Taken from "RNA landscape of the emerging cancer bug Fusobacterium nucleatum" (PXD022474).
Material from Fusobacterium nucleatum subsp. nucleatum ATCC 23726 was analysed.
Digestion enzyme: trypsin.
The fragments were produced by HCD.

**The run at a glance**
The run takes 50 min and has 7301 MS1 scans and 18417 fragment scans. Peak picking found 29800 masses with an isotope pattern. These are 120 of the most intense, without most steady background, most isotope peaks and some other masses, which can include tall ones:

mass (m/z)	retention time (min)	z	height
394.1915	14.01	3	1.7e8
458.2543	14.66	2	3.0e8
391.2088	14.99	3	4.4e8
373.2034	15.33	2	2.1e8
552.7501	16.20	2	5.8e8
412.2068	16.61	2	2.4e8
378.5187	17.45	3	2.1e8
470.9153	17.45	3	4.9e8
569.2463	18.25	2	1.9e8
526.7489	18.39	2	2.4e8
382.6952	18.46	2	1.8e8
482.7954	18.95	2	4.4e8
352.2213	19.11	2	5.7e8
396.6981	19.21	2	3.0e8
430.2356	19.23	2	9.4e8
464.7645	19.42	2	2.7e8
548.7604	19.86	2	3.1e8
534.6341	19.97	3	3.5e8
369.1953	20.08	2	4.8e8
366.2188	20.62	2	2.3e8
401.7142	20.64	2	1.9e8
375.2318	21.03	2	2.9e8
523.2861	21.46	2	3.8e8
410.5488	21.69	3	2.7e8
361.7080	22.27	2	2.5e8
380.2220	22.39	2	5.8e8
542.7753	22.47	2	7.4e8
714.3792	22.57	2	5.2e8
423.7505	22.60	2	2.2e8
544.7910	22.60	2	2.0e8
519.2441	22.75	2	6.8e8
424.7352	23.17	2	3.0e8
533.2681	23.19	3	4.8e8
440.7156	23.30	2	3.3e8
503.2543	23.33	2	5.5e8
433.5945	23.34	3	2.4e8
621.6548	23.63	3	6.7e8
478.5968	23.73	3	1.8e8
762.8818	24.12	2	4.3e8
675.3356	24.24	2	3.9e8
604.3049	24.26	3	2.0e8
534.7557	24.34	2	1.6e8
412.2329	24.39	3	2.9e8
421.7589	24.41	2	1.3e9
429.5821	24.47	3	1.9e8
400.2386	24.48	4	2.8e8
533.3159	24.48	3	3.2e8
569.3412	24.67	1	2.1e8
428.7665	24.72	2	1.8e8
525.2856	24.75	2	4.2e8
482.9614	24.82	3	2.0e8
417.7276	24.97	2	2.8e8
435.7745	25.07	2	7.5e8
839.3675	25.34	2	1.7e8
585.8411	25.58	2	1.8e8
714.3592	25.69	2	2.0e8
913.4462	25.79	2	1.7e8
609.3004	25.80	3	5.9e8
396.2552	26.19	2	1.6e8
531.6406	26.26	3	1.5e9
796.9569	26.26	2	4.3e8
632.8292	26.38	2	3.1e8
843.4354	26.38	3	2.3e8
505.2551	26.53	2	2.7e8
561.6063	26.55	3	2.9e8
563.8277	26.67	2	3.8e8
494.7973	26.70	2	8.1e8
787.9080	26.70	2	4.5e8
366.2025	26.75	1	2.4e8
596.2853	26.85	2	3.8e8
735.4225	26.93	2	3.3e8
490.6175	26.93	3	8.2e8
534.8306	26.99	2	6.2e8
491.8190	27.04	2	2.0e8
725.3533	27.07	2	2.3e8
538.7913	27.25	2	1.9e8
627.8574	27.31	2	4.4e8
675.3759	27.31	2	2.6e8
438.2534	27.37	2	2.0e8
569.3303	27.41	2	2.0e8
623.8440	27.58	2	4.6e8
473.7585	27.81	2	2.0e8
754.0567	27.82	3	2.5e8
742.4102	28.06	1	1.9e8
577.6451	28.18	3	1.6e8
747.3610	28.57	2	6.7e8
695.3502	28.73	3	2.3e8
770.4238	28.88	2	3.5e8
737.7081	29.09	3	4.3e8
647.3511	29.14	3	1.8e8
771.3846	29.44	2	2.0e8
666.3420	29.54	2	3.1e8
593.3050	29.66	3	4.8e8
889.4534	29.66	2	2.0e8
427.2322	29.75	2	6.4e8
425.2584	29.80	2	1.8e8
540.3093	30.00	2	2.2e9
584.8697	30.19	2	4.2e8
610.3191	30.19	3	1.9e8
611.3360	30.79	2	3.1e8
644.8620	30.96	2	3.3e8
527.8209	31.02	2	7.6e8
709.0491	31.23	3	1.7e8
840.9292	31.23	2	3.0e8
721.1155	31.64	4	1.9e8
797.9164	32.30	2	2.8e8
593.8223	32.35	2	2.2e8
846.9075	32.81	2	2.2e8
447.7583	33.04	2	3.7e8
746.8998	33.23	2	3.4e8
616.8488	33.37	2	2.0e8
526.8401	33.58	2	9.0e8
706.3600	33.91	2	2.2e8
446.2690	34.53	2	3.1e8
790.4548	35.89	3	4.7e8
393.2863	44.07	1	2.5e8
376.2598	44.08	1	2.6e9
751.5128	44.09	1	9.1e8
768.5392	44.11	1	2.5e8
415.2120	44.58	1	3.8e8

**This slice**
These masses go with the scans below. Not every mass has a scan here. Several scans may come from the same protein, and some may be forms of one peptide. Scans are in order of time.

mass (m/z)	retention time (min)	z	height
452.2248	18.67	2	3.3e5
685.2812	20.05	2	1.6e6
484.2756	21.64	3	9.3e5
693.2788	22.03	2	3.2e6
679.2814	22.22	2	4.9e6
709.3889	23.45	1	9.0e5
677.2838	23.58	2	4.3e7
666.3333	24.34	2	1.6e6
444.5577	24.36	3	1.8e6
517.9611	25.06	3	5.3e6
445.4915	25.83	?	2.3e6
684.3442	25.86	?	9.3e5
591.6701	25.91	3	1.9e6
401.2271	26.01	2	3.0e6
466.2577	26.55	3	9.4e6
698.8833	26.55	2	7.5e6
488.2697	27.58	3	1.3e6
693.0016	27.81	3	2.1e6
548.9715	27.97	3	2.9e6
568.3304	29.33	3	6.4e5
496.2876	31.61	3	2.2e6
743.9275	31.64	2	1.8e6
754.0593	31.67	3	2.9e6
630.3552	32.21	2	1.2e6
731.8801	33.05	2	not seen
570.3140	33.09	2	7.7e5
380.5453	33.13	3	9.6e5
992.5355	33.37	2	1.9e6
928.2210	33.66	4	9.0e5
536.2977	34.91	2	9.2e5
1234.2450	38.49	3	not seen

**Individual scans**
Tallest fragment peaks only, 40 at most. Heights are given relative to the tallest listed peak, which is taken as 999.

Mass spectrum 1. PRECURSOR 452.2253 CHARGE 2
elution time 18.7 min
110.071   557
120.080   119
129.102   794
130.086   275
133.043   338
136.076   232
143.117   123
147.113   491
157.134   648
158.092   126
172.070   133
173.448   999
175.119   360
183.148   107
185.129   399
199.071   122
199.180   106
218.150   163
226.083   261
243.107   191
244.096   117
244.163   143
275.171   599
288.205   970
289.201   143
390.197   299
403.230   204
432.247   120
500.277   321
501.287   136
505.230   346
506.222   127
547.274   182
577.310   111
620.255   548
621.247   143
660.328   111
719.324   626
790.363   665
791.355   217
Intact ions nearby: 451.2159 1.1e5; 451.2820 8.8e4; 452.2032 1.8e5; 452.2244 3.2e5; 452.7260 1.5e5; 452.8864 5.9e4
Likeliest peptide: IAVDDDGAK
Posterior probability: 50%
Next best: LAVDDDGAK (confidence 50%)
The sequence fits with Ile and with Leu.
Peaks accounted for, taking the likeliest candidate:
110.071   557 [none]
120.080   119 [none]
129.102   794 [y1-18]
130.086   275 [y1-17]
133.043   338 [none]
136.076   232 [none]
143.117   123 [none]
147.113   491 [y1]
157.134   648 [a2]
158.092   126 [none]
172.070   133 [none]
173.448   999 [none]
175.119   360 [none]
183.148   107 [none]
185.129   399 [b2]
199.071   122 [none]
199.180   106 [none]
218.150   163 [y2]
226.083   261 [none]
243.107   191 [none]
244.096   117 [int. DGA]
244.163   143 [none]
275.171   599 [y3]
288.205   970 [none]
289.201   143 [none]
390.197   299 [y4]
403.230   204 [none]
432.247   120 [none]
500.277   321 [none]
501.287   136 [none]
505.230   346 [y5]
506.222   127 [none]
547.274   182 [none]
577.310   111 [none]
620.255   548 [y6]
621.247   143 [none]
660.328   111 [none]
719.324   626 [y7]
790.363   665 [y8]
791.355   217 [none]

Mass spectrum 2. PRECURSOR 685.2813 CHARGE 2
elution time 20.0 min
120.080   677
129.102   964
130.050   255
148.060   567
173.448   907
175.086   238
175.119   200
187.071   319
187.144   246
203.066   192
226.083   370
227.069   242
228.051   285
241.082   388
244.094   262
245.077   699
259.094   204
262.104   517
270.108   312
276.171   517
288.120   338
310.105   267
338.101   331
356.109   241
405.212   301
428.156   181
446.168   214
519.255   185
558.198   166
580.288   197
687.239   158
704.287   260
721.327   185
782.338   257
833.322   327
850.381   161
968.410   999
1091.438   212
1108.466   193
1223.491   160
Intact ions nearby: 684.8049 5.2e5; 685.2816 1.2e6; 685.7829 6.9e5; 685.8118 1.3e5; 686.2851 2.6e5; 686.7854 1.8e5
Likeliest peptide: FKENW(ox)EEENE
Posterior probability: 90%
Peaks accounted for:
120.080   677 [immonium F]
129.102   964 [none]
130.050   255 [y1-18]
148.060   567 [y1]
173.448   907 [none]
175.086   238 [none]
175.119   200 [none]
187.071   319 [none]
187.144   246 [none]
203.066   192 [none]
226.083   370 [none]
227.069   242 [none]
228.051   285 [none]
241.082   388 [none]
244.094   262 [y2-18]
245.077   699 [y2-17]
259.094   204 [none]
262.104   517 [y2]
270.108   312 [none]
276.171   517 [b2]
288.120   338 [none]
310.105   267 [none]
338.101   331 [none]
356.109   241 [none]
405.212   301 [b3]
428.156   181 [int. ENW(ox)-18]
446.168   214 [int. ENW(ox)]
519.255   185 [b4]
558.198   166 [none]
580.288   197 [none]
687.239   158 [none]
704.287   260 [none]
721.327   185 [b5]
782.338   257 [none]
833.322   327 [none]
850.381   161 [b6]
968.410   999 [none]
1091.438   212 [b8-17]
1108.466   193 [b8]
1223.491   160 [none]

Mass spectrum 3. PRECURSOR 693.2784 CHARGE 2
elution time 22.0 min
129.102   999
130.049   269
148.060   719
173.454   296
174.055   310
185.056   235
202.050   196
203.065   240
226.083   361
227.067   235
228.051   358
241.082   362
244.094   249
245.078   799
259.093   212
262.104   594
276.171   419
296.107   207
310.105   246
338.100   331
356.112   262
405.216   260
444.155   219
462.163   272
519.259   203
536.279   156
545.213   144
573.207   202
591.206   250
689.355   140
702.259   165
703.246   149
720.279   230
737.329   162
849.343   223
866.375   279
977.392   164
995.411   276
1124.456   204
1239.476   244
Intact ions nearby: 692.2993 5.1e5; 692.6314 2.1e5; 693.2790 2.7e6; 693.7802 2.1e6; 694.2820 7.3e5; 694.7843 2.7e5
Compared with scan 2, this peptide measures about 15.99 Da heavier. Shared peaks include scan 2's b2, b3, b4, y1 and y2. Moved by the same mass: scan 2's b5 to 737.329, b6 to 866.375, b8 to 1124.456.
Likeliest peptide: FKENW(diox)EEENE
Posterior probability: 90%
Peaks accounted for:
129.102   999 [none]
130.049   269 [y1-18]
148.060   719 [y1]
173.454   296 [none]
174.055   310 [none]
185.056   235 [none]
202.050   196 [none]
203.065   240 [none]
226.083   361 [none]
227.067   235 [none]
228.051   358 [none]
241.082   362 [int. EE-18]
244.094   249 [y2-18]
245.078   799 [y2-17]
259.093   212 [int. EE]
262.104   594 [y2]
276.171   419 [b2]
296.107   207 [none]
310.105   246 [none]
338.100   331 [none]
356.112   262 [none]
405.216   260 [b3]
444.155   219 [int. ENW(diox)-18]
462.163   272 [int. ENW(diox)]
519.259   203 [b4]
536.279   156 [none]
545.213   144 [none]
573.207   202 [none]
591.206   250 [int. ENW(diox)E]
689.355   140 [none]
702.259   165 [none]
703.246   149 [none]
720.279   230 [none]
737.329   162 [b5]
849.343   223 [b6-17]
866.375   279 [b6]
977.392   164 [b7-18]
995.411   276 [b7]
1124.456   204 [b8]
1239.476   244 [none]

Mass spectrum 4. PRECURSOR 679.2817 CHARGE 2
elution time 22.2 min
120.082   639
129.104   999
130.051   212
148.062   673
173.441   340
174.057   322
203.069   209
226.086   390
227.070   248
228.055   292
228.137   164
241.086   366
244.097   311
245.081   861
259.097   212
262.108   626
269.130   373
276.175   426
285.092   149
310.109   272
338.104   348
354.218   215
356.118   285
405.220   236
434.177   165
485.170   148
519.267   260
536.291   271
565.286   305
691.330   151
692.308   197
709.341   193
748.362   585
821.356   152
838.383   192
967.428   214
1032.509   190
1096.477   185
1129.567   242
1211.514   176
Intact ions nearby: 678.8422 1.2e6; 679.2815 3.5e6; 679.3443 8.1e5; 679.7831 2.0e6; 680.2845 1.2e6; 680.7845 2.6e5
Compared with scan 2, the neutral mass is about 12.00 Da lighter. Shared peaks include that scan's b2, b3, b4, y1 and y2. Moved by the same mass: that scan's b5 to 709.341, b6 to 838.383, b8 to 1096.477.
Likeliest peptide: FKENW(kyn)EEENE
Posterior probability: 90%
Peaks accounted for:
120.082   639 [immonium F]
129.104   999 [none]
130.051   212 [y1-18]
148.062   673 [y1]
173.441   340 [none]
174.057   322 [none]
203.069   209 [none]
226.086   390 [none]
227.070   248 [none]
228.055   292 [none]
228.137   164 [none]
241.086   366 [int. EE-18]
244.097   311 [y2-18]
245.081   861 [y2-17]
259.097   212 [int. EE]
262.108   626 [y2]
269.130   373 [none]
276.175   426 [b2]
285.092   149 [none]
310.109   272 [none]
338.104   348 [none]
354.218   215 [none]
356.118   285 [none]
405.220   236 [b3]
434.177   165 [int. ENW(kyn)]
485.170   148 [none]
519.267   260 [b4]
536.291   271 [none]
565.286   305 [none]
691.330   151 [b5-18]
692.308   197 [b5-17]
709.341   193 [b5]
748.362   585 [none]
821.356   152 [b6-17]
838.383   192 [b6]
967.428   214 [b7]
1032.509   190 [none]
1096.477   185 [b8]
1129.567   242 [none]
1211.514   176 [none]

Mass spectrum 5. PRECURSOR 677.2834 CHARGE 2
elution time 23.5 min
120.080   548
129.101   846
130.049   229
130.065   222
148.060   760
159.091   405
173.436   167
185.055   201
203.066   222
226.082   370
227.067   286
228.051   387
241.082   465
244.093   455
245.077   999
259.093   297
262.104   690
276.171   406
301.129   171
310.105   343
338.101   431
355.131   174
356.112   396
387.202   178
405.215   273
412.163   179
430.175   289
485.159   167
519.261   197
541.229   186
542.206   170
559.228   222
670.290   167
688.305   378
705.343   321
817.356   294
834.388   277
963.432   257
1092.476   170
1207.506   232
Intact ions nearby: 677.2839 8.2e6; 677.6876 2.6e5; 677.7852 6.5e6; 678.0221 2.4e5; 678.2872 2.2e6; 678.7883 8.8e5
Compared with scan 4, the neutral mass is about 4.00 Da lighter. The peaks in common include scan 4's b2, b3, b4, y1 and y2. Shifted by that mass: that scan's b5 to 705.343, b6 to 834.388, b7 to 963.432, b8 to 1092.476.
Likeliest peptide: FKENWEEENE
Posterior probability: 99%
Peaks accounted for:
120.080   548 [immonium F]
129.101   846 [none]
130.049   229 [y1-18]
130.065   222 [none]
148.060   760 [y1]
159.091   405 [immonium W]
173.436   167 [none]
185.055   201 [none]
203.066   222 [none]
226.082   370 [none]
227.067   286 [none]
228.051   387 [none]
241.082   465 [none]
244.093   455 [y2-18]
245.077   999 [y2-17]
259.093   297 [int. EE]
262.104   690 [y2]
276.171   406 [b2]
301.129   171 [none]
310.105   343 [none]
338.101   431 [none]
355.131   174 [none]
356.112   396 [none]
387.202   178 [b3-18]
405.215   273 [b3]
412.163   179 [int. ENW-18]
430.175   289 [int. ENW]
485.159   167 [none]
519.261   197 [b4]
541.229   186 [none]
542.206   170 [none]
559.228   222 [none]
670.290   167 [none]
688.305   378 [none]
705.343   321 [b5]
817.356   294 [b6-17]
834.388   277 [b6]
963.432   257 [b7]
1092.476   170 [b8]
1207.506   232 [none]

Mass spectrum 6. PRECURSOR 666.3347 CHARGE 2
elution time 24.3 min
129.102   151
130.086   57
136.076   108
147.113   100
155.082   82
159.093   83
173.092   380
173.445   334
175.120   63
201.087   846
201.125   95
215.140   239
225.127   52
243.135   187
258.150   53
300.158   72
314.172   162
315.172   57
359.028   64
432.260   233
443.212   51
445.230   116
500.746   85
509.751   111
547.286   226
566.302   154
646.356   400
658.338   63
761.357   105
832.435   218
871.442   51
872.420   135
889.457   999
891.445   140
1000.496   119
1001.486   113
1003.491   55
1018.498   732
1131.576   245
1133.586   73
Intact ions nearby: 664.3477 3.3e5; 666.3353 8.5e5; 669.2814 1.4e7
Likeliest peptide: AEIEGWVDREK
Posterior probability: 99%
Peaks accounted for:
129.102   151 [y1-18]
130.086   57 [y1-17]
136.076   108 [none]
147.113   100 [y1]
155.082   82 [none]
159.093   83 [immonium W]
173.092   380 [a2]
173.445   334 [none]
175.120   63 [none]
201.087   846 [b2]
201.125   95 [none]
215.140   239 [int. EI-28]
225.127   52 [none]
243.135   187 [int. EI]
258.150   53 [none]
300.158   72 [int. IEG]
314.172   162 [b3]
315.172   57 [y5-17^2+]
359.028   64 [none]
432.260   233 [y3]
443.212   51 [b4]
445.230   116 [y7^2+]
500.746   85 [y8-18^2+]
509.751   111 [y8^2+]
547.286   226 [y4]
566.302   154 [y9^2+]
646.356   400 [y5]
658.338   63 [none]
761.357   105 [none]
832.435   218 [y6]
871.442   51 [y7-18]
872.420   135 [y7-17]
889.457   999 [y7]
891.445   140 [none]
1000.496   119 [y8-18]
1001.486   113 [y8-17]
1003.491   55 [none]
1018.498   732 [y8]
1131.576   245 [y9]
1133.586   73 [none]

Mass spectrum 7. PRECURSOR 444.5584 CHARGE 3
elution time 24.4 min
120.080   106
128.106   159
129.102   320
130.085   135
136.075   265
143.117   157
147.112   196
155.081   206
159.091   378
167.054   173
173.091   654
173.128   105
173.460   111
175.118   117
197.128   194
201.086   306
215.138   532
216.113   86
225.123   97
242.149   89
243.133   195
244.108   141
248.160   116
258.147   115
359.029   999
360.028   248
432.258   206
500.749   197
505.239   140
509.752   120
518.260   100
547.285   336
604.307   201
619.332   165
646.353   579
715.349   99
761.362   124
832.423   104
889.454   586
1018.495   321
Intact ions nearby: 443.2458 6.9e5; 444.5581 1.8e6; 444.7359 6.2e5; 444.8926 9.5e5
The same neutral mass as scan 6, at another charge and at about the same time. Shared peaks include that scan's y1, y3, y4, y5, y6, y7, y8 and y8^2+.
Likeliest peptide: AEIEGWVDREK
Posterior probability: 99%
Peaks accounted for:
120.080   106 [none]
128.106   159 [none]
129.102   320 [y1-18]
130.085   135 [y1-17]
136.075   265 [none]
143.117   157 [none]
147.112   196 [y1]
155.081   206 [none]
159.091   378 [immonium W]
167.054   173 [none]
173.091   654 [a2]
173.128   105 [none]
173.460   111 [none]
175.118   117 [none]
197.128   194 [none]
201.086   306 [b2]
215.138   532 [int. EI-28]
216.113   86 [int. GW-28]
225.123   97 [int. EI-18]
242.149   89 [none]
243.133   195 [int. EI]
244.108   141 [int. GW]
248.160   116 [none]
258.147   115 [y2-18]
359.029   999 [none]
360.028   248 [none]
432.258   206 [y3]
500.749   197 [y8-18^2+]
505.239   140 [none]
509.752   120 [y8^2+]
518.260   100 [none]
547.285   336 [y4]
604.307   201 [none]
619.332   165 [none]
646.353   579 [y5]
715.349   99 [none]
761.362   124 [none]
832.423   104 [y6]
889.454   586 [y7]
1018.495   321 [y8]

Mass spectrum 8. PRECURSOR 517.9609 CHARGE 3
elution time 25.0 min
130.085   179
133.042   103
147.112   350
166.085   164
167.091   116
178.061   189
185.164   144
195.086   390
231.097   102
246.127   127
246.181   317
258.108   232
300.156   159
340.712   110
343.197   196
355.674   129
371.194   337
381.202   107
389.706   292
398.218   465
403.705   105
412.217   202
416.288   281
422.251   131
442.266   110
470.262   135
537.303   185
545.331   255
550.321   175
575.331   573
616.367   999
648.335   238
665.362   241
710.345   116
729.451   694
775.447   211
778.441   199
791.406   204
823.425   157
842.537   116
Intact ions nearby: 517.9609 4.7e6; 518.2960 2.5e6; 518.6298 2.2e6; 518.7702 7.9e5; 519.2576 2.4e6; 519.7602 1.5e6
Likeliest peptide: GHKVQC(cam)LIAEGLVK
Posterior probability: 99%
Peaks accounted for:
130.085   179 [y1-17]
133.042   103 [immonium C(cam)]
147.112   350 [y1]
166.085   164 [none]
167.091   116 [a2]
178.061   189 [none]
185.164   144 [none]
195.086   390 [b2]
231.097   102 [none]
246.127   127 [none]
246.181   317 [y2]
258.108   232 [int. AEG]
300.156   159 [int. EGL]
340.712   110 [none]
343.197   196 [none]
355.674   129 [b6^2+]
371.194   337 [int. IAEG]
381.202   107 [none]
389.706   292 [none]
398.218   465 [none]
403.705   105 [b7-17^2+]
412.217   202 [b7^2+]
416.288   281 [y4]
422.251   131 [b4]
442.266   110 [none]
470.262   135 [none]
537.303   185 [none]
545.331   255 [y5]
550.321   175 [none]
575.331   573 [none]
616.367   999 [y6]
648.335   238 [none]
665.362   241 [none]
710.345   116 [b6]
729.451   694 [y7]
775.447   211 [none]
778.441   199 [none]
791.406   204 [none]
823.425   157 [b7]
842.537   116 [y8]

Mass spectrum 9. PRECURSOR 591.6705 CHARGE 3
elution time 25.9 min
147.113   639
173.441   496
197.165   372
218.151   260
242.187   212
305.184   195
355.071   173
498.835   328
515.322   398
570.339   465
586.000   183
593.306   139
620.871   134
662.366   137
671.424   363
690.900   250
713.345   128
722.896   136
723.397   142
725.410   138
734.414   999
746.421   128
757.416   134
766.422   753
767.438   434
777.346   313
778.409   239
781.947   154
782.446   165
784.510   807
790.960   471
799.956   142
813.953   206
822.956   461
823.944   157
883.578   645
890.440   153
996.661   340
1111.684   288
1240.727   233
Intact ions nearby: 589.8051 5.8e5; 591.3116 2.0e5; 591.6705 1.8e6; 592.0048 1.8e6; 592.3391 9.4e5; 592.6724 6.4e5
Likeliest peptide: KLSGM(ox)EDLVLRPLSAK
Posterior probability: 99%
Peaks accounted for:
147.113   639 [y1]
173.441   496 [none]
197.165   372 [none]
218.151   260 [y2]
242.187   212 [b2]
305.184   195 [y3]
355.071   173 [none]
498.835   328 [y9^2+]
515.322   398 [y5]
570.339   465 [precursor-64^3+]
586.000   183 [precursor-17^3+]
593.306   139 [none]
620.871   134 [y11^2+]
662.366   137 [none]
671.424   363 [y6]
690.900   250 [y13-64^2+]
713.345   128 [none]
722.896   136 [y13^2+]
723.397   142 [y13^2+ iso1]
725.410   138 [none]
734.414   999 [y14-64^2+]
746.421   128 [none]
757.416   134 [y14-18^2+]
766.422   753 [y14^2+]
767.438   434 [none]
777.346   313 [b7]
778.409   239 [none]
781.947   154 [none]
782.446   165 [none]
784.510   807 [y7]
790.960   471 [y15-64^2+]
799.956   142 [none]
813.953   206 [b15^2+]
822.956   461 [y15^2+]
823.944   157 [none]
883.578   645 [y8]
890.440   153 [b8]
996.661   340 [y9]
1111.684   288 [y10]
1240.727   233 [y11]

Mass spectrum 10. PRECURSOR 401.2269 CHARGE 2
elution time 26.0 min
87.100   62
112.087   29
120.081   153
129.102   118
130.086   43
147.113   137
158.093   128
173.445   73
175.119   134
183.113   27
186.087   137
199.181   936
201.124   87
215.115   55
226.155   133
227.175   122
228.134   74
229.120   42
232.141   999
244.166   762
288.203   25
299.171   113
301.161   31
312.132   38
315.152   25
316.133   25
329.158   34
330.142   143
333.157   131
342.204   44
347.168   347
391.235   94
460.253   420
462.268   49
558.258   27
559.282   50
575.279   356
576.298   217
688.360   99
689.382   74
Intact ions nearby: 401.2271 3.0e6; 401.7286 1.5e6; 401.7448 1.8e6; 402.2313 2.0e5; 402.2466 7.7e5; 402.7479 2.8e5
Likeliest peptide: LLDIN(deam)GR
Posterior probability: 99%
Peaks accounted for:
87.100   62 [none]
112.087   29 [immonium R-17]
120.081   153 [none]
129.102   118 [none]
130.086   43 [none]
147.113   137 [none]
158.093   128 [y1-17]
173.445   73 [none]
175.119   134 [y1]
183.113   27 [none]
186.087   137 [none]
199.181   936 [a2]
201.124   87 [int. LD-28]
215.115   55 [y2-17]
226.155   133 [none]
227.175   122 [b2]
228.134   74 [none]
229.120   42 [int. LD]
232.141   999 [y2]
244.166   762 [none]
288.203   25 [none]
299.171   113 [none]
301.161   31 [none]
312.132   38 [none]
315.152   25 [none]
316.133   25 [none]
329.158   34 [y3-18]
330.142   143 [y3-17]
333.157   131 [none]
342.204   44 [b3]
347.168   347 [y3]
391.235   94 [none]
460.253   420 [y4]
462.268   49 [none]
558.258   27 [y5-17]
559.282   50 [none]
575.279   356 [y5]
576.298   217 [none]
688.360   99 [y6]
689.382   74 [none]

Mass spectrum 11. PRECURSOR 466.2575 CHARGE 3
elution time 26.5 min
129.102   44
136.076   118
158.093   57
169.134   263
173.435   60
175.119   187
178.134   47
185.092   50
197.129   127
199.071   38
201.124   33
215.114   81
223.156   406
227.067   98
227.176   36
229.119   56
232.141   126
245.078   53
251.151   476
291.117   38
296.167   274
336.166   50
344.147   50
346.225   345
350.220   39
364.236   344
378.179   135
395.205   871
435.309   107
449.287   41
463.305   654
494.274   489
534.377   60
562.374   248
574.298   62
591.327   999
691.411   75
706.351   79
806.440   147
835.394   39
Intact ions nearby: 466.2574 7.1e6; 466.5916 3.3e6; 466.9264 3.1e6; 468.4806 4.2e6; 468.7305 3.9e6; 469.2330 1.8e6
Likeliest peptide: HILVVEDPVYGR
Posterior probability: 99%
Peaks accounted for:
129.102   44 [none]
136.076   118 [immonium Y]
158.093   57 [y1-17]
169.134   263 [int. PV-28]
173.435   60 [none]
175.119   187 [y1]
178.134   47 [none]
185.092   50 [none]
197.129   127 [int. PV]
199.071   38 [none]
201.124   33 [int. VE-28]
215.114   81 [y2-17]
223.156   406 [a2]
227.067   98 [int. ED-18]
227.176   36 [int. IL]
229.119   56 [int. VE]
232.141   126 [y2]
245.078   53 [int. ED]
251.151   476 [b2]
291.117   38 [none]
296.167   274 [y5^2+]
336.166   50 [none]
344.147   50 [int. VED]
346.225   345 [b3-18]
350.220   39 [none]
364.236   344 [b3]
378.179   135 [y3-17]
395.205   871 [y3]
435.309   107 [a4]
449.287   41 [none]
463.305   654 [b4]
494.274   489 [y4]
534.377   60 [a5]
562.374   248 [b5]
574.298   62 [y5-17]
591.327   999 [y5]
691.411   75 [b6]
706.351   79 [y6]
806.440   147 [b7]
835.394   39 [y7]

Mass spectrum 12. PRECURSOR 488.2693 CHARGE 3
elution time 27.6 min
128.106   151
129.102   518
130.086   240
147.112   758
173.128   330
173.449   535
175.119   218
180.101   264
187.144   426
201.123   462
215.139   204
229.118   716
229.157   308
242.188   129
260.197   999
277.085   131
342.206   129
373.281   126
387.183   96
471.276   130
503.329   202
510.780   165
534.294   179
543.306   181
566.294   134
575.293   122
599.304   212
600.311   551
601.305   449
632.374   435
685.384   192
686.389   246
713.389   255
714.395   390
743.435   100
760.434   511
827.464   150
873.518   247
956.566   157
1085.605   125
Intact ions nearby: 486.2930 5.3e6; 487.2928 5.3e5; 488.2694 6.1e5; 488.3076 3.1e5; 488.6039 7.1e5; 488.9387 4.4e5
Likeliest peptide: VTIEM(ox)IQESLKR
Posterior probability: 99%
Peaks accounted for:
128.106   151 [none]
129.102   518 [none]
130.086   240 [none]
147.112   758 [none]
173.128   330 [a2]
173.449   535 [none]
175.119   218 [y1]
180.101   264 [none]
187.144   426 [none]
201.123   462 [b2]
215.139   204 [none]
229.118   716 [none]
229.157   308 [none]
242.188   129 [none]
260.197   999 [none]
277.085   131 [none]
342.206   129 [none]
373.281   126 [none]
387.183   96 [none]
471.276   130 [none]
503.329   202 [y4]
510.780   165 [y8^2+]
534.294   179 [none]
543.306   181 [none]
566.294   134 [y9-18^2+]
575.293   122 [y9^2+]
599.304   212 [none]
600.311   551 [none]
601.305   449 [none]
632.374   435 [y5]
685.384   192 [none]
686.389   246 [none]
713.389   255 [none]
714.395   390 [none]
743.435   100 [none]
760.434   511 [y6]
827.464   150 [none]
873.518   247 [y7]
956.566   157 [none]
1085.605   125 [none]

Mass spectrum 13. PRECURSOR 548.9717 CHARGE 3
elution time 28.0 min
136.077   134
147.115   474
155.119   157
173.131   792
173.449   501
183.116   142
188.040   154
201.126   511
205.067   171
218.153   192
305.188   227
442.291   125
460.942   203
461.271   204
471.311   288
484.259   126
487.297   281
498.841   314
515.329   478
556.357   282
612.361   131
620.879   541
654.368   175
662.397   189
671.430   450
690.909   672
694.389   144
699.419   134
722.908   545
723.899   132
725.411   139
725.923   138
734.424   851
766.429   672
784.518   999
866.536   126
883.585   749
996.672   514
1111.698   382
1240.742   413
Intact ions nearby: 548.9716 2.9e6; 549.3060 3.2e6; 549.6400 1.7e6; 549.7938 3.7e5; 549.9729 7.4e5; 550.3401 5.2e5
Relative to scan 9, this peptide measures about 128.10 Da lighter. The peaks in common include that scan's y8, y9, y9^2+, y10, y11, y11^2+, y13^2+ and y14^2+.
Likeliest peptide: LSGM(ox)EDLVLRPLSAK
Posterior probability: 99%
Peaks accounted for:
136.077   134 [none]
147.115   474 [y1]
155.119   157 [none]
173.131   792 [a2]
173.449   501 [none]
183.116   142 [b2-18]
188.040   154 [none]
201.126   511 [b2]
205.067   171 [int. GM(ox)]
218.153   192 [y2]
305.188   227 [y3]
442.291   125 [y8^2+]
460.942   203 [none]
461.271   204 [none]
471.311   288 [none]
484.259   126 [none]
487.297   281 [none]
498.841   314 [y9^2+]
515.329   478 [y5]
556.357   282 [y10^2+]
612.361   131 [y11-17^2+]
620.879   541 [y11^2+]
654.368   175 [none]
662.397   189 [y12-64^2+]
671.430   450 [y6]
690.909   672 [y13-64^2+]
694.389   144 [y12^2+]
699.419   134 [none]
722.908   545 [y13^2+]
723.899   132 [none]
725.411   139 [none]
725.923   138 [none]
734.424   851 [y14-64^2+]
766.429   672 [y14^2+]
784.518   999 [y7]
866.536   126 [none]
883.585   749 [y8]
996.672   514 [y9]
1111.698   382 [y10]
1240.742   413 [y11]

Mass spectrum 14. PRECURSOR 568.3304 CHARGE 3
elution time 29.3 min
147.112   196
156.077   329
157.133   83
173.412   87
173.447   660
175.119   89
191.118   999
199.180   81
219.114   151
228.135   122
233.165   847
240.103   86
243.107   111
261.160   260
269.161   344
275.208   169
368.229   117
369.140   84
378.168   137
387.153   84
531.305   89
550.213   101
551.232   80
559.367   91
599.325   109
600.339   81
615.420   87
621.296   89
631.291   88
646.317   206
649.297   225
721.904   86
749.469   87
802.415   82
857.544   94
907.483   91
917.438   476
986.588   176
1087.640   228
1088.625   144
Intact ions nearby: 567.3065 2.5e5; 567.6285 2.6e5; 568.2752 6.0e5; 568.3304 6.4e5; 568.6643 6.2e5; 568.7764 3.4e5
Likeliest peptide: FIINQTEEINLIKK
Posterior probability: 99%
Peaks accounted for:
147.112   196 [y1]
156.077   329 [none]
157.133   83 [none]
173.412   87 [none]
173.447   660 [none]
175.119   89 [none]
191.118   999 [none]
199.180   81 [none]
219.114   151 [none]
228.135   122 [none]
233.165   847 [a2]
240.103   86 [none]
243.107   111 [none]
261.160   260 [b2]
269.161   344 [none]
275.208   169 [y2]
368.229   117 [none]
369.140   84 [none]
378.168   137 [none]
387.153   84 [none]
531.305   89 [none]
550.213   101 [none]
551.232   80 [none]
559.367   91 [none]
599.325   109 [b5-17]
600.339   81 [none]
615.420   87 [y5]
621.296   89 [none]
631.291   88 [none]
646.317   206 [none]
649.297   225 [none]
721.904   86 [y12^2+]
749.469   87 [none]
802.415   82 [none]
857.544   94 [y7]
907.483   91 [none]
917.438   476 [none]
986.588   176 [y8]
1087.640   228 [y9]
1088.625   144 [none]

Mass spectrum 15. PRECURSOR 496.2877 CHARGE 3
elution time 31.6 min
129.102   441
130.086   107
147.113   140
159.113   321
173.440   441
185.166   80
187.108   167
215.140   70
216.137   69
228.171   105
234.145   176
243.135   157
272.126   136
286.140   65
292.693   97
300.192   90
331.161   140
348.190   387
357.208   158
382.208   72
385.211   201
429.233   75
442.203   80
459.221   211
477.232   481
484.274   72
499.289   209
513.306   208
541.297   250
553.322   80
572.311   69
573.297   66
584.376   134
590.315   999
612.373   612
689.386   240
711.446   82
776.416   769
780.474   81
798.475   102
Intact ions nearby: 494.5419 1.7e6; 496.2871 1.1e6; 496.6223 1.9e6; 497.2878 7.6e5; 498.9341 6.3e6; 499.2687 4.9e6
Likeliest peptide: VKVGDIVSVIENSK
Posterior probability: 99%
Peaks accounted for:
129.102   441 [y1-18]
130.086   107 [y1-17]
147.113   140 [y1]
159.113   321 [int. VS-28]
173.440   441 [none]
185.166   80 [none]
187.108   167 [int. VS]
215.140   70 [int. IE-28]
216.137   69 [y2-18]
228.171   105 [b2]
234.145   176 [y2]
243.135   157 [int. IE]
272.126   136 [int. VGD]
286.140   65 [int. GDI]
292.693   97 [none]
300.192   90 [int. IVS]
331.161   140 [y3-17]
348.190   387 [y3]
357.208   158 [none]
382.208   72 [none]
385.211   201 [int. VGDI]
429.233   75 [int. SVIE]
442.203   80 [none]
459.221   211 [y4-18]
477.232   481 [y4]
484.274   72 [none]
499.289   209 [b5]
513.306   208 [none]
541.297   250 [none]
553.322   80 [none]
572.311   69 [y5-18]
573.297   66 [none]
584.376   134 [a6]
590.315   999 [y5]
612.373   612 [b6]
689.386   240 [y6]
711.446   82 [b7]
776.416   769 [y7]
780.474   81 [none]
798.475   102 [b8]

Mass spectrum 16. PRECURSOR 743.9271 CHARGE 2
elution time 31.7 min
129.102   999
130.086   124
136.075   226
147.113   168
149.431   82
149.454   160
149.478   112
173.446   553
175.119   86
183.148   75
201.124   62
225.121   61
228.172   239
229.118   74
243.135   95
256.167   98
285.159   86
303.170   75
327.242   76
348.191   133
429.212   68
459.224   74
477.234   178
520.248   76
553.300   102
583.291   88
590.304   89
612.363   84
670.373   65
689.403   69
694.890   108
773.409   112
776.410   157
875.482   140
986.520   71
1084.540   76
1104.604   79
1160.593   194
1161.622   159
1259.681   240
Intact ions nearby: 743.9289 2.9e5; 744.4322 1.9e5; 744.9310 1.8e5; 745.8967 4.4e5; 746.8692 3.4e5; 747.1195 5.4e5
The same neutral mass as scan 15, in a different charge state and at about the same time. Shared peaks include scan 15's b2, b6, y1, y3, y4, y5 and y7.
Likeliest peptide: VKVGDIVSVIENSK
Posterior probability: 99%
Peaks accounted for:
129.102   999 [y1-18]
130.086   124 [y1-17]
136.075   226 [none]
147.113   168 [y1]
149.431   82 [none]
149.454   160 [none]
149.478   112 [none]
173.446   553 [none]
175.119   86 [none]
183.148   75 [none]
201.124   62 [none]
225.121   61 [none]
228.172   239 [b2]
229.118   74 [none]
243.135   95 [none]
256.167   98 [none]
285.159   86 [none]
303.170   75 [none]
327.242   76 [b3]
348.191   133 [y3]
429.212   68 [none]
459.224   74 [y4-18]
477.234   178 [y4]
520.248   76 [none]
553.300   102 [none]
583.291   88 [none]
590.304   89 [y5]
612.363   84 [b6]
670.373   65 [none]
689.403   69 [none]
694.890   108 [none]
773.409   112 [none]
776.410   157 [y7]
875.482   140 [y8]
986.520   71 [none]
1084.540   76 [none]
1104.604   79 [none]
1160.593   194 [none]
1161.622   159 [none]
1259.681   240 [y12]

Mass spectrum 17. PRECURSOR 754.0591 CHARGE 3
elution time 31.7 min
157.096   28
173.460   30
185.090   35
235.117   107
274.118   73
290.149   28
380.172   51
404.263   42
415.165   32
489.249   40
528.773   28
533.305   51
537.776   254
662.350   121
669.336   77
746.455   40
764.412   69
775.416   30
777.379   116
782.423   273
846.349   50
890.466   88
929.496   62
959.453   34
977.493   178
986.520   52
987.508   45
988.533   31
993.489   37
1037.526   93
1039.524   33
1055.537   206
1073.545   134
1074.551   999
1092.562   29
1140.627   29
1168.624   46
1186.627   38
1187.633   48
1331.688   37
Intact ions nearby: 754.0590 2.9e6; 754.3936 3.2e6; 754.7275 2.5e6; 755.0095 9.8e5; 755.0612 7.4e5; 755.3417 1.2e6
Likeliest peptide: HPYTLGLFGSIPSLDEEKTR
Posterior probability: 99%
Peaks accounted for:
157.096   28 [none]
173.460   30 [none]
185.090   35 [none]
235.117   107 [b2]
274.118   73 [none]
290.149   28 [none]
380.172   51 [b3-18]
404.263   42 [y3]
415.165   32 [none]
489.249   40 [y8^2+]
528.773   28 [y9-18^2+]
533.305   51 [y4]
537.776   254 [y9^2+]
662.350   121 [y5]
669.336   77 [b6]
746.455   40 [none]
764.412   69 [b7-18]
775.416   30 [none]
777.379   116 [y6]
782.423   273 [b7]
846.349   50 [none]
890.466   88 [y7]
929.496   62 [b8]
959.453   34 [none]
977.493   178 [y8]
986.520   52 [b9]
987.508   45 [none]
988.533   31 [none]
993.489   37 [none]
1037.526   93 [none]
1039.524   33 [none]
1055.537   206 [b10-18]
1073.545   134 [b10]
1074.551   999 [y9]
1092.562   29 [none]
1140.627   29 [none]
1168.624   46 [b11-18]
1186.627   38 [b11]
1187.633   48 [y10]
1331.688   37 [y12]

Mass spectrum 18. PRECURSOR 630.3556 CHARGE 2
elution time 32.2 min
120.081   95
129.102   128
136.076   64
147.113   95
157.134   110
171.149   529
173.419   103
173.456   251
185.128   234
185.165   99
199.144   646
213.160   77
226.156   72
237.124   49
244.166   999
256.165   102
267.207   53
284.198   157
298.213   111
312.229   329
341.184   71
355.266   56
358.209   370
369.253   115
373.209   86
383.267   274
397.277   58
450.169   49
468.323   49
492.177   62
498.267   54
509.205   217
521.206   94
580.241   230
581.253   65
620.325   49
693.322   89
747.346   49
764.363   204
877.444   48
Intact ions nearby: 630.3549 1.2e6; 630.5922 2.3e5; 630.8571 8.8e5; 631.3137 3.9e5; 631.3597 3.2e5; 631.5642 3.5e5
Likeliest peptide: VVIAIALAC(triox)NPK
Posterior probability: 90%
Peaks accounted for:
120.081   95 [none]
129.102   128 [y1-18]
136.076   64 [none]
147.113   95 [y1]
157.134   110 [int. IA-28]
171.149   529 [a2]
173.419   103 [none]
173.456   251 [none]
185.128   234 [int. IA]
185.165   99 [int. VI-28]
199.144   646 [b2]
213.160   77 [int. VI]
226.156   72 [y2-18]
237.124   49 [none]
244.166   999 [y2]
256.165   102 [int. AIA]
267.207   53 [none]
284.198   157 [int. VIA]
298.213   111 [int. IAI]
312.229   329 [b3]
341.184   71 [y3-17]
355.266   56 [none]
358.209   370 [y3]
369.253   115 [int. IAIA]
373.209   86 [none]
383.267   274 [b4]
397.277   58 [none]
450.169   49 [int. LAC(triox)N]
468.323   49 [none]
492.177   62 [y4-17]
498.267   54 [none]
509.205   217 [y4]
521.206   94 [none]
580.241   230 [y5]
581.253   65 [none]
620.325   49 [none]
693.322   89 [y6]
747.346   49 [none]
764.363   204 [y7]
877.444   48 [y8]

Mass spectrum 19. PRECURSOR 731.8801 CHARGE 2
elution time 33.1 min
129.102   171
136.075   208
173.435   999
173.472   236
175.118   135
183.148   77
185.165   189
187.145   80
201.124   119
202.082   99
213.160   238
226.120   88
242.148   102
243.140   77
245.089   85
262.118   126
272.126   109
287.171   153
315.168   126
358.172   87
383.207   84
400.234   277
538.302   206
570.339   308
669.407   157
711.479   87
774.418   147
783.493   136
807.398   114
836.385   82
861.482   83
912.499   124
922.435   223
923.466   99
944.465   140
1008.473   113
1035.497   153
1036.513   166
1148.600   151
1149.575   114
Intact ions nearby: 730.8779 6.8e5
Likeliest peptide: SGGILLDNEFLER
Posterior probability: 95%
Peaks accounted for:
129.102   171 [none]
136.075   208 [none]
173.435   999 [none]
173.472   236 [none]
175.118   135 [y1]
183.148   77 [none]
185.165   189 [none]
187.145   80 [none]
201.124   119 [none]
202.082   99 [b3]
213.160   238 [none]
226.120   88 [none]
242.148   102 [none]
243.140   77 [none]
245.089   85 [none]
262.118   126 [none]
272.126   109 [none]
287.171   153 [a4]
315.168   126 [b4]
358.172   87 [none]
383.207   84 [none]
400.234   277 [none]
538.302   206 [none]
570.339   308 [none]
669.407   157 [none]
711.479   87 [none]
774.418   147 [none]
783.493   136 [none]
807.398   114 [y6]
836.385   82 [none]
861.482   83 [none]
912.499   124 [none]
922.435   223 [y7]
923.466   99 [none]
944.465   140 [none]
1008.473   113 [none]
1035.497   153 [y8]
1036.513   166 [none]
1148.600   151 [y9]
1149.575   114 [none]

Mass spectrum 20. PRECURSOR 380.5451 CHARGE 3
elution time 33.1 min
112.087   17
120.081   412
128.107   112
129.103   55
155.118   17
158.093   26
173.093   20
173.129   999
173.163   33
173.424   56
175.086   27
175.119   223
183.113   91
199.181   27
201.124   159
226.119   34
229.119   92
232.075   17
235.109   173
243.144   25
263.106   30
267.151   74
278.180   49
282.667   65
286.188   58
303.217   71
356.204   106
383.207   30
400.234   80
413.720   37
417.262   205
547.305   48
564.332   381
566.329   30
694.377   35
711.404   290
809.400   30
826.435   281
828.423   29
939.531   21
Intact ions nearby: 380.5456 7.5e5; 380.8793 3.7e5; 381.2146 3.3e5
Likeliest peptide: SILDFFNKR
Posterior probability: 99%
Peaks accounted for:
112.087   17 [immonium R-17]
120.081   412 [immonium F]
128.107   112 [none]
129.103   55 [none]
155.118   17 [none]
158.093   26 [y1-17]
173.093   20 [none]
173.129   999 [a2]
173.163   33 [none]
173.424   56 [none]
175.086   27 [none]
175.119   223 [y1]
183.113   91 [b2-18]
199.181   27 [none]
201.124   159 [b2]
226.119   34 [none]
229.119   92 [int. LD]
232.075   17 [none]
235.109   173 [int. DF-28]
243.144   25 [none]
263.106   30 [int. DF]
267.151   74 [none]
278.180   49 [none]
282.667   65 [y4^2+]
286.188   58 [y2-17]
303.217   71 [y2]
356.204   106 [y5^2+]
383.207   30 [none]
400.234   80 [y3-17]
413.720   37 [y6^2+]
417.262   205 [y3]
547.305   48 [y4-17]
564.332   381 [y4]
566.329   30 [none]
694.377   35 [y5-17]
711.404   290 [y5]
809.400   30 [y6-17]
826.435   281 [y6]
828.423   29 [none]
939.531   21 [y7]

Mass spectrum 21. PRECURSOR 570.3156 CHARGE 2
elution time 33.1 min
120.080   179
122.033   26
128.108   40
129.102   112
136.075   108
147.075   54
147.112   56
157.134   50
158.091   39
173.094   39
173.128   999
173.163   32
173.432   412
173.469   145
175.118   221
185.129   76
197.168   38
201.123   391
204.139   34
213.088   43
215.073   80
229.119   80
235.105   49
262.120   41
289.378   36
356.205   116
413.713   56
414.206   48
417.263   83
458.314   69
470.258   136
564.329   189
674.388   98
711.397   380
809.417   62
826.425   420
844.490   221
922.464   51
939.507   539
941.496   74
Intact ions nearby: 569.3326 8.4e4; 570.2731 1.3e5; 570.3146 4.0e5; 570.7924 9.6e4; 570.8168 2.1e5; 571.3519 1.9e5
The same neutral mass as scan 20, at another charge and at about the same time. The peaks in common include scan 20's b2, y1, y3, y4, y5, y5^2+, y6 and y6^2+.
Likeliest peptide: SILDFFNKR
Posterior probability: 99%
Peaks accounted for:
120.080   179 [immonium F]
122.033   26 [none]
128.108   40 [none]
129.102   112 [none]
136.075   108 [none]
147.075   54 [none]
147.112   56 [none]
157.134   50 [none]
158.091   39 [y1-17]
173.094   39 [none]
173.128   999 [a2]
173.163   32 [none]
173.432   412 [none]
173.469   145 [none]
175.118   221 [y1]
185.129   76 [none]
197.168   38 [none]
201.123   391 [b2]
204.139   34 [none]
213.088   43 [none]
215.073   80 [none]
229.119   80 [int. LD]
235.105   49 [none]
262.120   41 [int. FN]
289.378   36 [none]
356.205   116 [y5^2+]
413.713   56 [y6^2+]
414.206   48 [none]
417.263   83 [y3]
458.314   69 [none]
470.258   136 [y7^2+]
564.329   189 [y4]
674.388   98 [none]
711.397   380 [y5]
809.417   62 [none]
826.425   420 [y6]
844.490   221 [none]
922.464   51 [y7-17]
939.507   539 [y7]
941.496   74 [none]

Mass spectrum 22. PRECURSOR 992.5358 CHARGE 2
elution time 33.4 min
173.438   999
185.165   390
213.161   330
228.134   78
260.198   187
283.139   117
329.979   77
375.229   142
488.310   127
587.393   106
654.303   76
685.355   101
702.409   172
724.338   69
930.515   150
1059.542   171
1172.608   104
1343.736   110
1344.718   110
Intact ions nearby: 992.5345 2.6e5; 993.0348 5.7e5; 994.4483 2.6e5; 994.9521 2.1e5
Likeliest peptide: VILNNSGNLEEVDVLDLK
Posterior probability: 90%
Peaks accounted for:
173.438   999 [none]
185.165   390 [a2]
213.161   330 [b2]
228.134   78 [int. LN]
260.198   187 [y2]
283.139   117 [none]
329.979   77 [none]
375.229   142 [y3]
488.310   127 [y4]
587.393   106 [none]
654.303   76 [none]
685.355   101 [none]
702.409   172 [y6]
724.338   69 [none]
930.515   150 [y8]
1059.542   171 [none]
1172.608   104 [none]
1343.736   110 [none]
1344.718   110 [none]

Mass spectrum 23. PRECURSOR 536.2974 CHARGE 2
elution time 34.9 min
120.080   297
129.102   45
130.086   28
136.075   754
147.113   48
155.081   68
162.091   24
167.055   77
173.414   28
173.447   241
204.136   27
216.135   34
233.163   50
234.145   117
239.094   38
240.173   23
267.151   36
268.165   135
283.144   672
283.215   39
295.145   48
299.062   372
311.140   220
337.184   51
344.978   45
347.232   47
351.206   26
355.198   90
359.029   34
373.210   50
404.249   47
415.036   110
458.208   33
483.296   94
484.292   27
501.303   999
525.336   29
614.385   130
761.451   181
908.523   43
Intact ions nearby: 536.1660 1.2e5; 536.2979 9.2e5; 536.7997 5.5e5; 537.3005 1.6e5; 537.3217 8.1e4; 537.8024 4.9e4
Likeliest peptide: YFFIPGLSK
Posterior probability: 99%
Peaks accounted for:
120.080   297 [immonium F]
129.102   45 [y1-18]
130.086   28 [y1-17]
136.075   754 [immonium Y]
147.113   48 [y1]
155.081   68 [int. PG]
162.091   24 [none]
167.055   77 [none]
173.414   28 [none]
173.447   241 [none]
204.136   27 [none]
216.135   34 [y2-18]
233.163   50 [none]
234.145   117 [y2]
239.094   38 [none]
240.173   23 [none]
267.151   36 [int. FF-28]
268.165   135 [int. IPG]
283.144   672 [a2]
283.215   39 [none]
295.145   48 [int. FF]
299.062   372 [none]
311.140   220 [b2]
337.184   51 [none]
344.978   45 [none]
347.232   47 [y3]
351.206   26 [none]
355.198   90 [int. PGLS]
359.029   34 [none]
373.210   50 [none]
404.249   47 [y4]
415.036   110 [none]
458.208   33 [b3]
483.296   94 [y5-18]
484.292   27 [none]
501.303   999 [y5]
525.336   29 [none]
614.385   130 [y6]
761.451   181 [y7]
908.523   43 [y8]

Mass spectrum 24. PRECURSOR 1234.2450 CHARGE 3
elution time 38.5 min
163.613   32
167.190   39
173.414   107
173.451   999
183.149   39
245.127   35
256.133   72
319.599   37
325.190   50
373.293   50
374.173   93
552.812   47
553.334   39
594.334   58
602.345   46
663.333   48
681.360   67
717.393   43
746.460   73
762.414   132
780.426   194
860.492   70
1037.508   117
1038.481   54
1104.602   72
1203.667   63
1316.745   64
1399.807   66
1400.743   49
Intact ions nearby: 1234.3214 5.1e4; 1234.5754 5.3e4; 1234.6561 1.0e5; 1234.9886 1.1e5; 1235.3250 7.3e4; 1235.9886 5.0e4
Likeliest peptide: unknown
A peptide near this m/z would explain some peaks: TLEIHSVPINVLTPIPGTPFENNEEVNPFEILK, charge 3, m/z 1234.32; its peaks: 681.360 = b6 | 780.426 = b7 | 860.492 = y7 | 1104.602 = b10 | 1203.667 = b11

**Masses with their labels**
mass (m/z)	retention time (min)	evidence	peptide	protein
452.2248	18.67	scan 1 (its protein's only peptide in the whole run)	IAVDDDGAK (I or L uncertain)	argS (rests on one peptide)
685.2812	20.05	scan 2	FKENW(ox)EEENE	oppD2
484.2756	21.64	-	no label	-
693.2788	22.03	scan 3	FKENW(diox)EEENE	oppD2
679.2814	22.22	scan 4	FKENW(kyn)EEENE	oppD2
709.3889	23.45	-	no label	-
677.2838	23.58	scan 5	FKENWEEENE	oppD2
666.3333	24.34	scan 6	AEIEGWVDREK	Thiamine biosynthesis protein (D5RAH3)
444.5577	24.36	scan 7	AEIEGWVDREK	Thiamine biosynthesis protein (D5RAH3)
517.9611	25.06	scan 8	GHKVQC(cam)LIAEGLVK	oppD2
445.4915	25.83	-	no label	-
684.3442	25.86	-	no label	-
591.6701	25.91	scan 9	KLSGM(ox)EDLVLRPLSAK	Thiamine biosynthesis protein (D5RAH3)
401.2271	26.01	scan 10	LLDIN(deam)GR	Thiamine biosynthesis protein (D5RAH3)
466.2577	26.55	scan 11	HILVVEDPVYGR	Thiamine biosynthesis protein (D5RAH3)
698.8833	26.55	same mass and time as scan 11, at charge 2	HILVVEDPVYGR	Thiamine biosynthesis protein (D5RAH3)
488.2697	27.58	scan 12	VTIEM(ox)IQESLKR	recF
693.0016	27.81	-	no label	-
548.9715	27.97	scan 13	LSGM(ox)EDLVLRPLSAK	Thiamine biosynthesis protein (D5RAH3)
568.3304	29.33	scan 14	FIINQTEEINLIKK	Protein-arginine rhamnosyltransferase (D5RBM2)
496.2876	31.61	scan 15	VKVGDIVSVIENSK	rpsD
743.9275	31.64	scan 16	VKVGDIVSVIENSK	rpsD
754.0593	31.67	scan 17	HPYTLGLFGSIPSLDEEKTR	oppD2
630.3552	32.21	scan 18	VVIAIALAC(triox)NPK	oppD2
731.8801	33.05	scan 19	SGGILLDNEFLER	Protein-arginine rhamnosyltransferase (D5RBM2)
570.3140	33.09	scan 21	SILDFFNKR	recF
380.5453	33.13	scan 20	SILDFFNKR	recF
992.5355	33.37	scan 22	VILNNSGNLEEVDVLDLK	Thiamine biosynthesis protein (D5RAH3)
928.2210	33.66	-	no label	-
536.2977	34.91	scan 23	YFFIPGLSK	Protein-arginine rhamnosyltransferase (D5RBM2)
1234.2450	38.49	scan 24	no label	-

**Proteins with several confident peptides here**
- Scans 2, 3, 4, 5, 8, 17 and 18: 4 peptides of ABC transporter, ATP-binding protein (oppD2, D5RBV0). These scans cover residues 164-175, 249-268 and 312-335 of its 335 residues.
- Scans 6, 7, 9, 10, 11, 13 and 22: 6 peptides of Thiamine biosynthesis protein (HMPREF0397_0208, D5RAH3). These scans cover residues 67-78, 131-146, 153-170 and 304-321 of its 333 residues.
- Scans 12, 20 and 21: 2 peptides of DNA replication and repair protein RecF (recF, D5RE76). These scans cover residues 233-244 and 327-335 of its 369 residues.
- Scans 14, 19 and 23: 3 peptides of Protein-arginine rhamnosyltransferase (HMPREF0397_0607, D5RBM2). These scans cover residues 40-53, 127-135 and 137-149 of its 350 residues.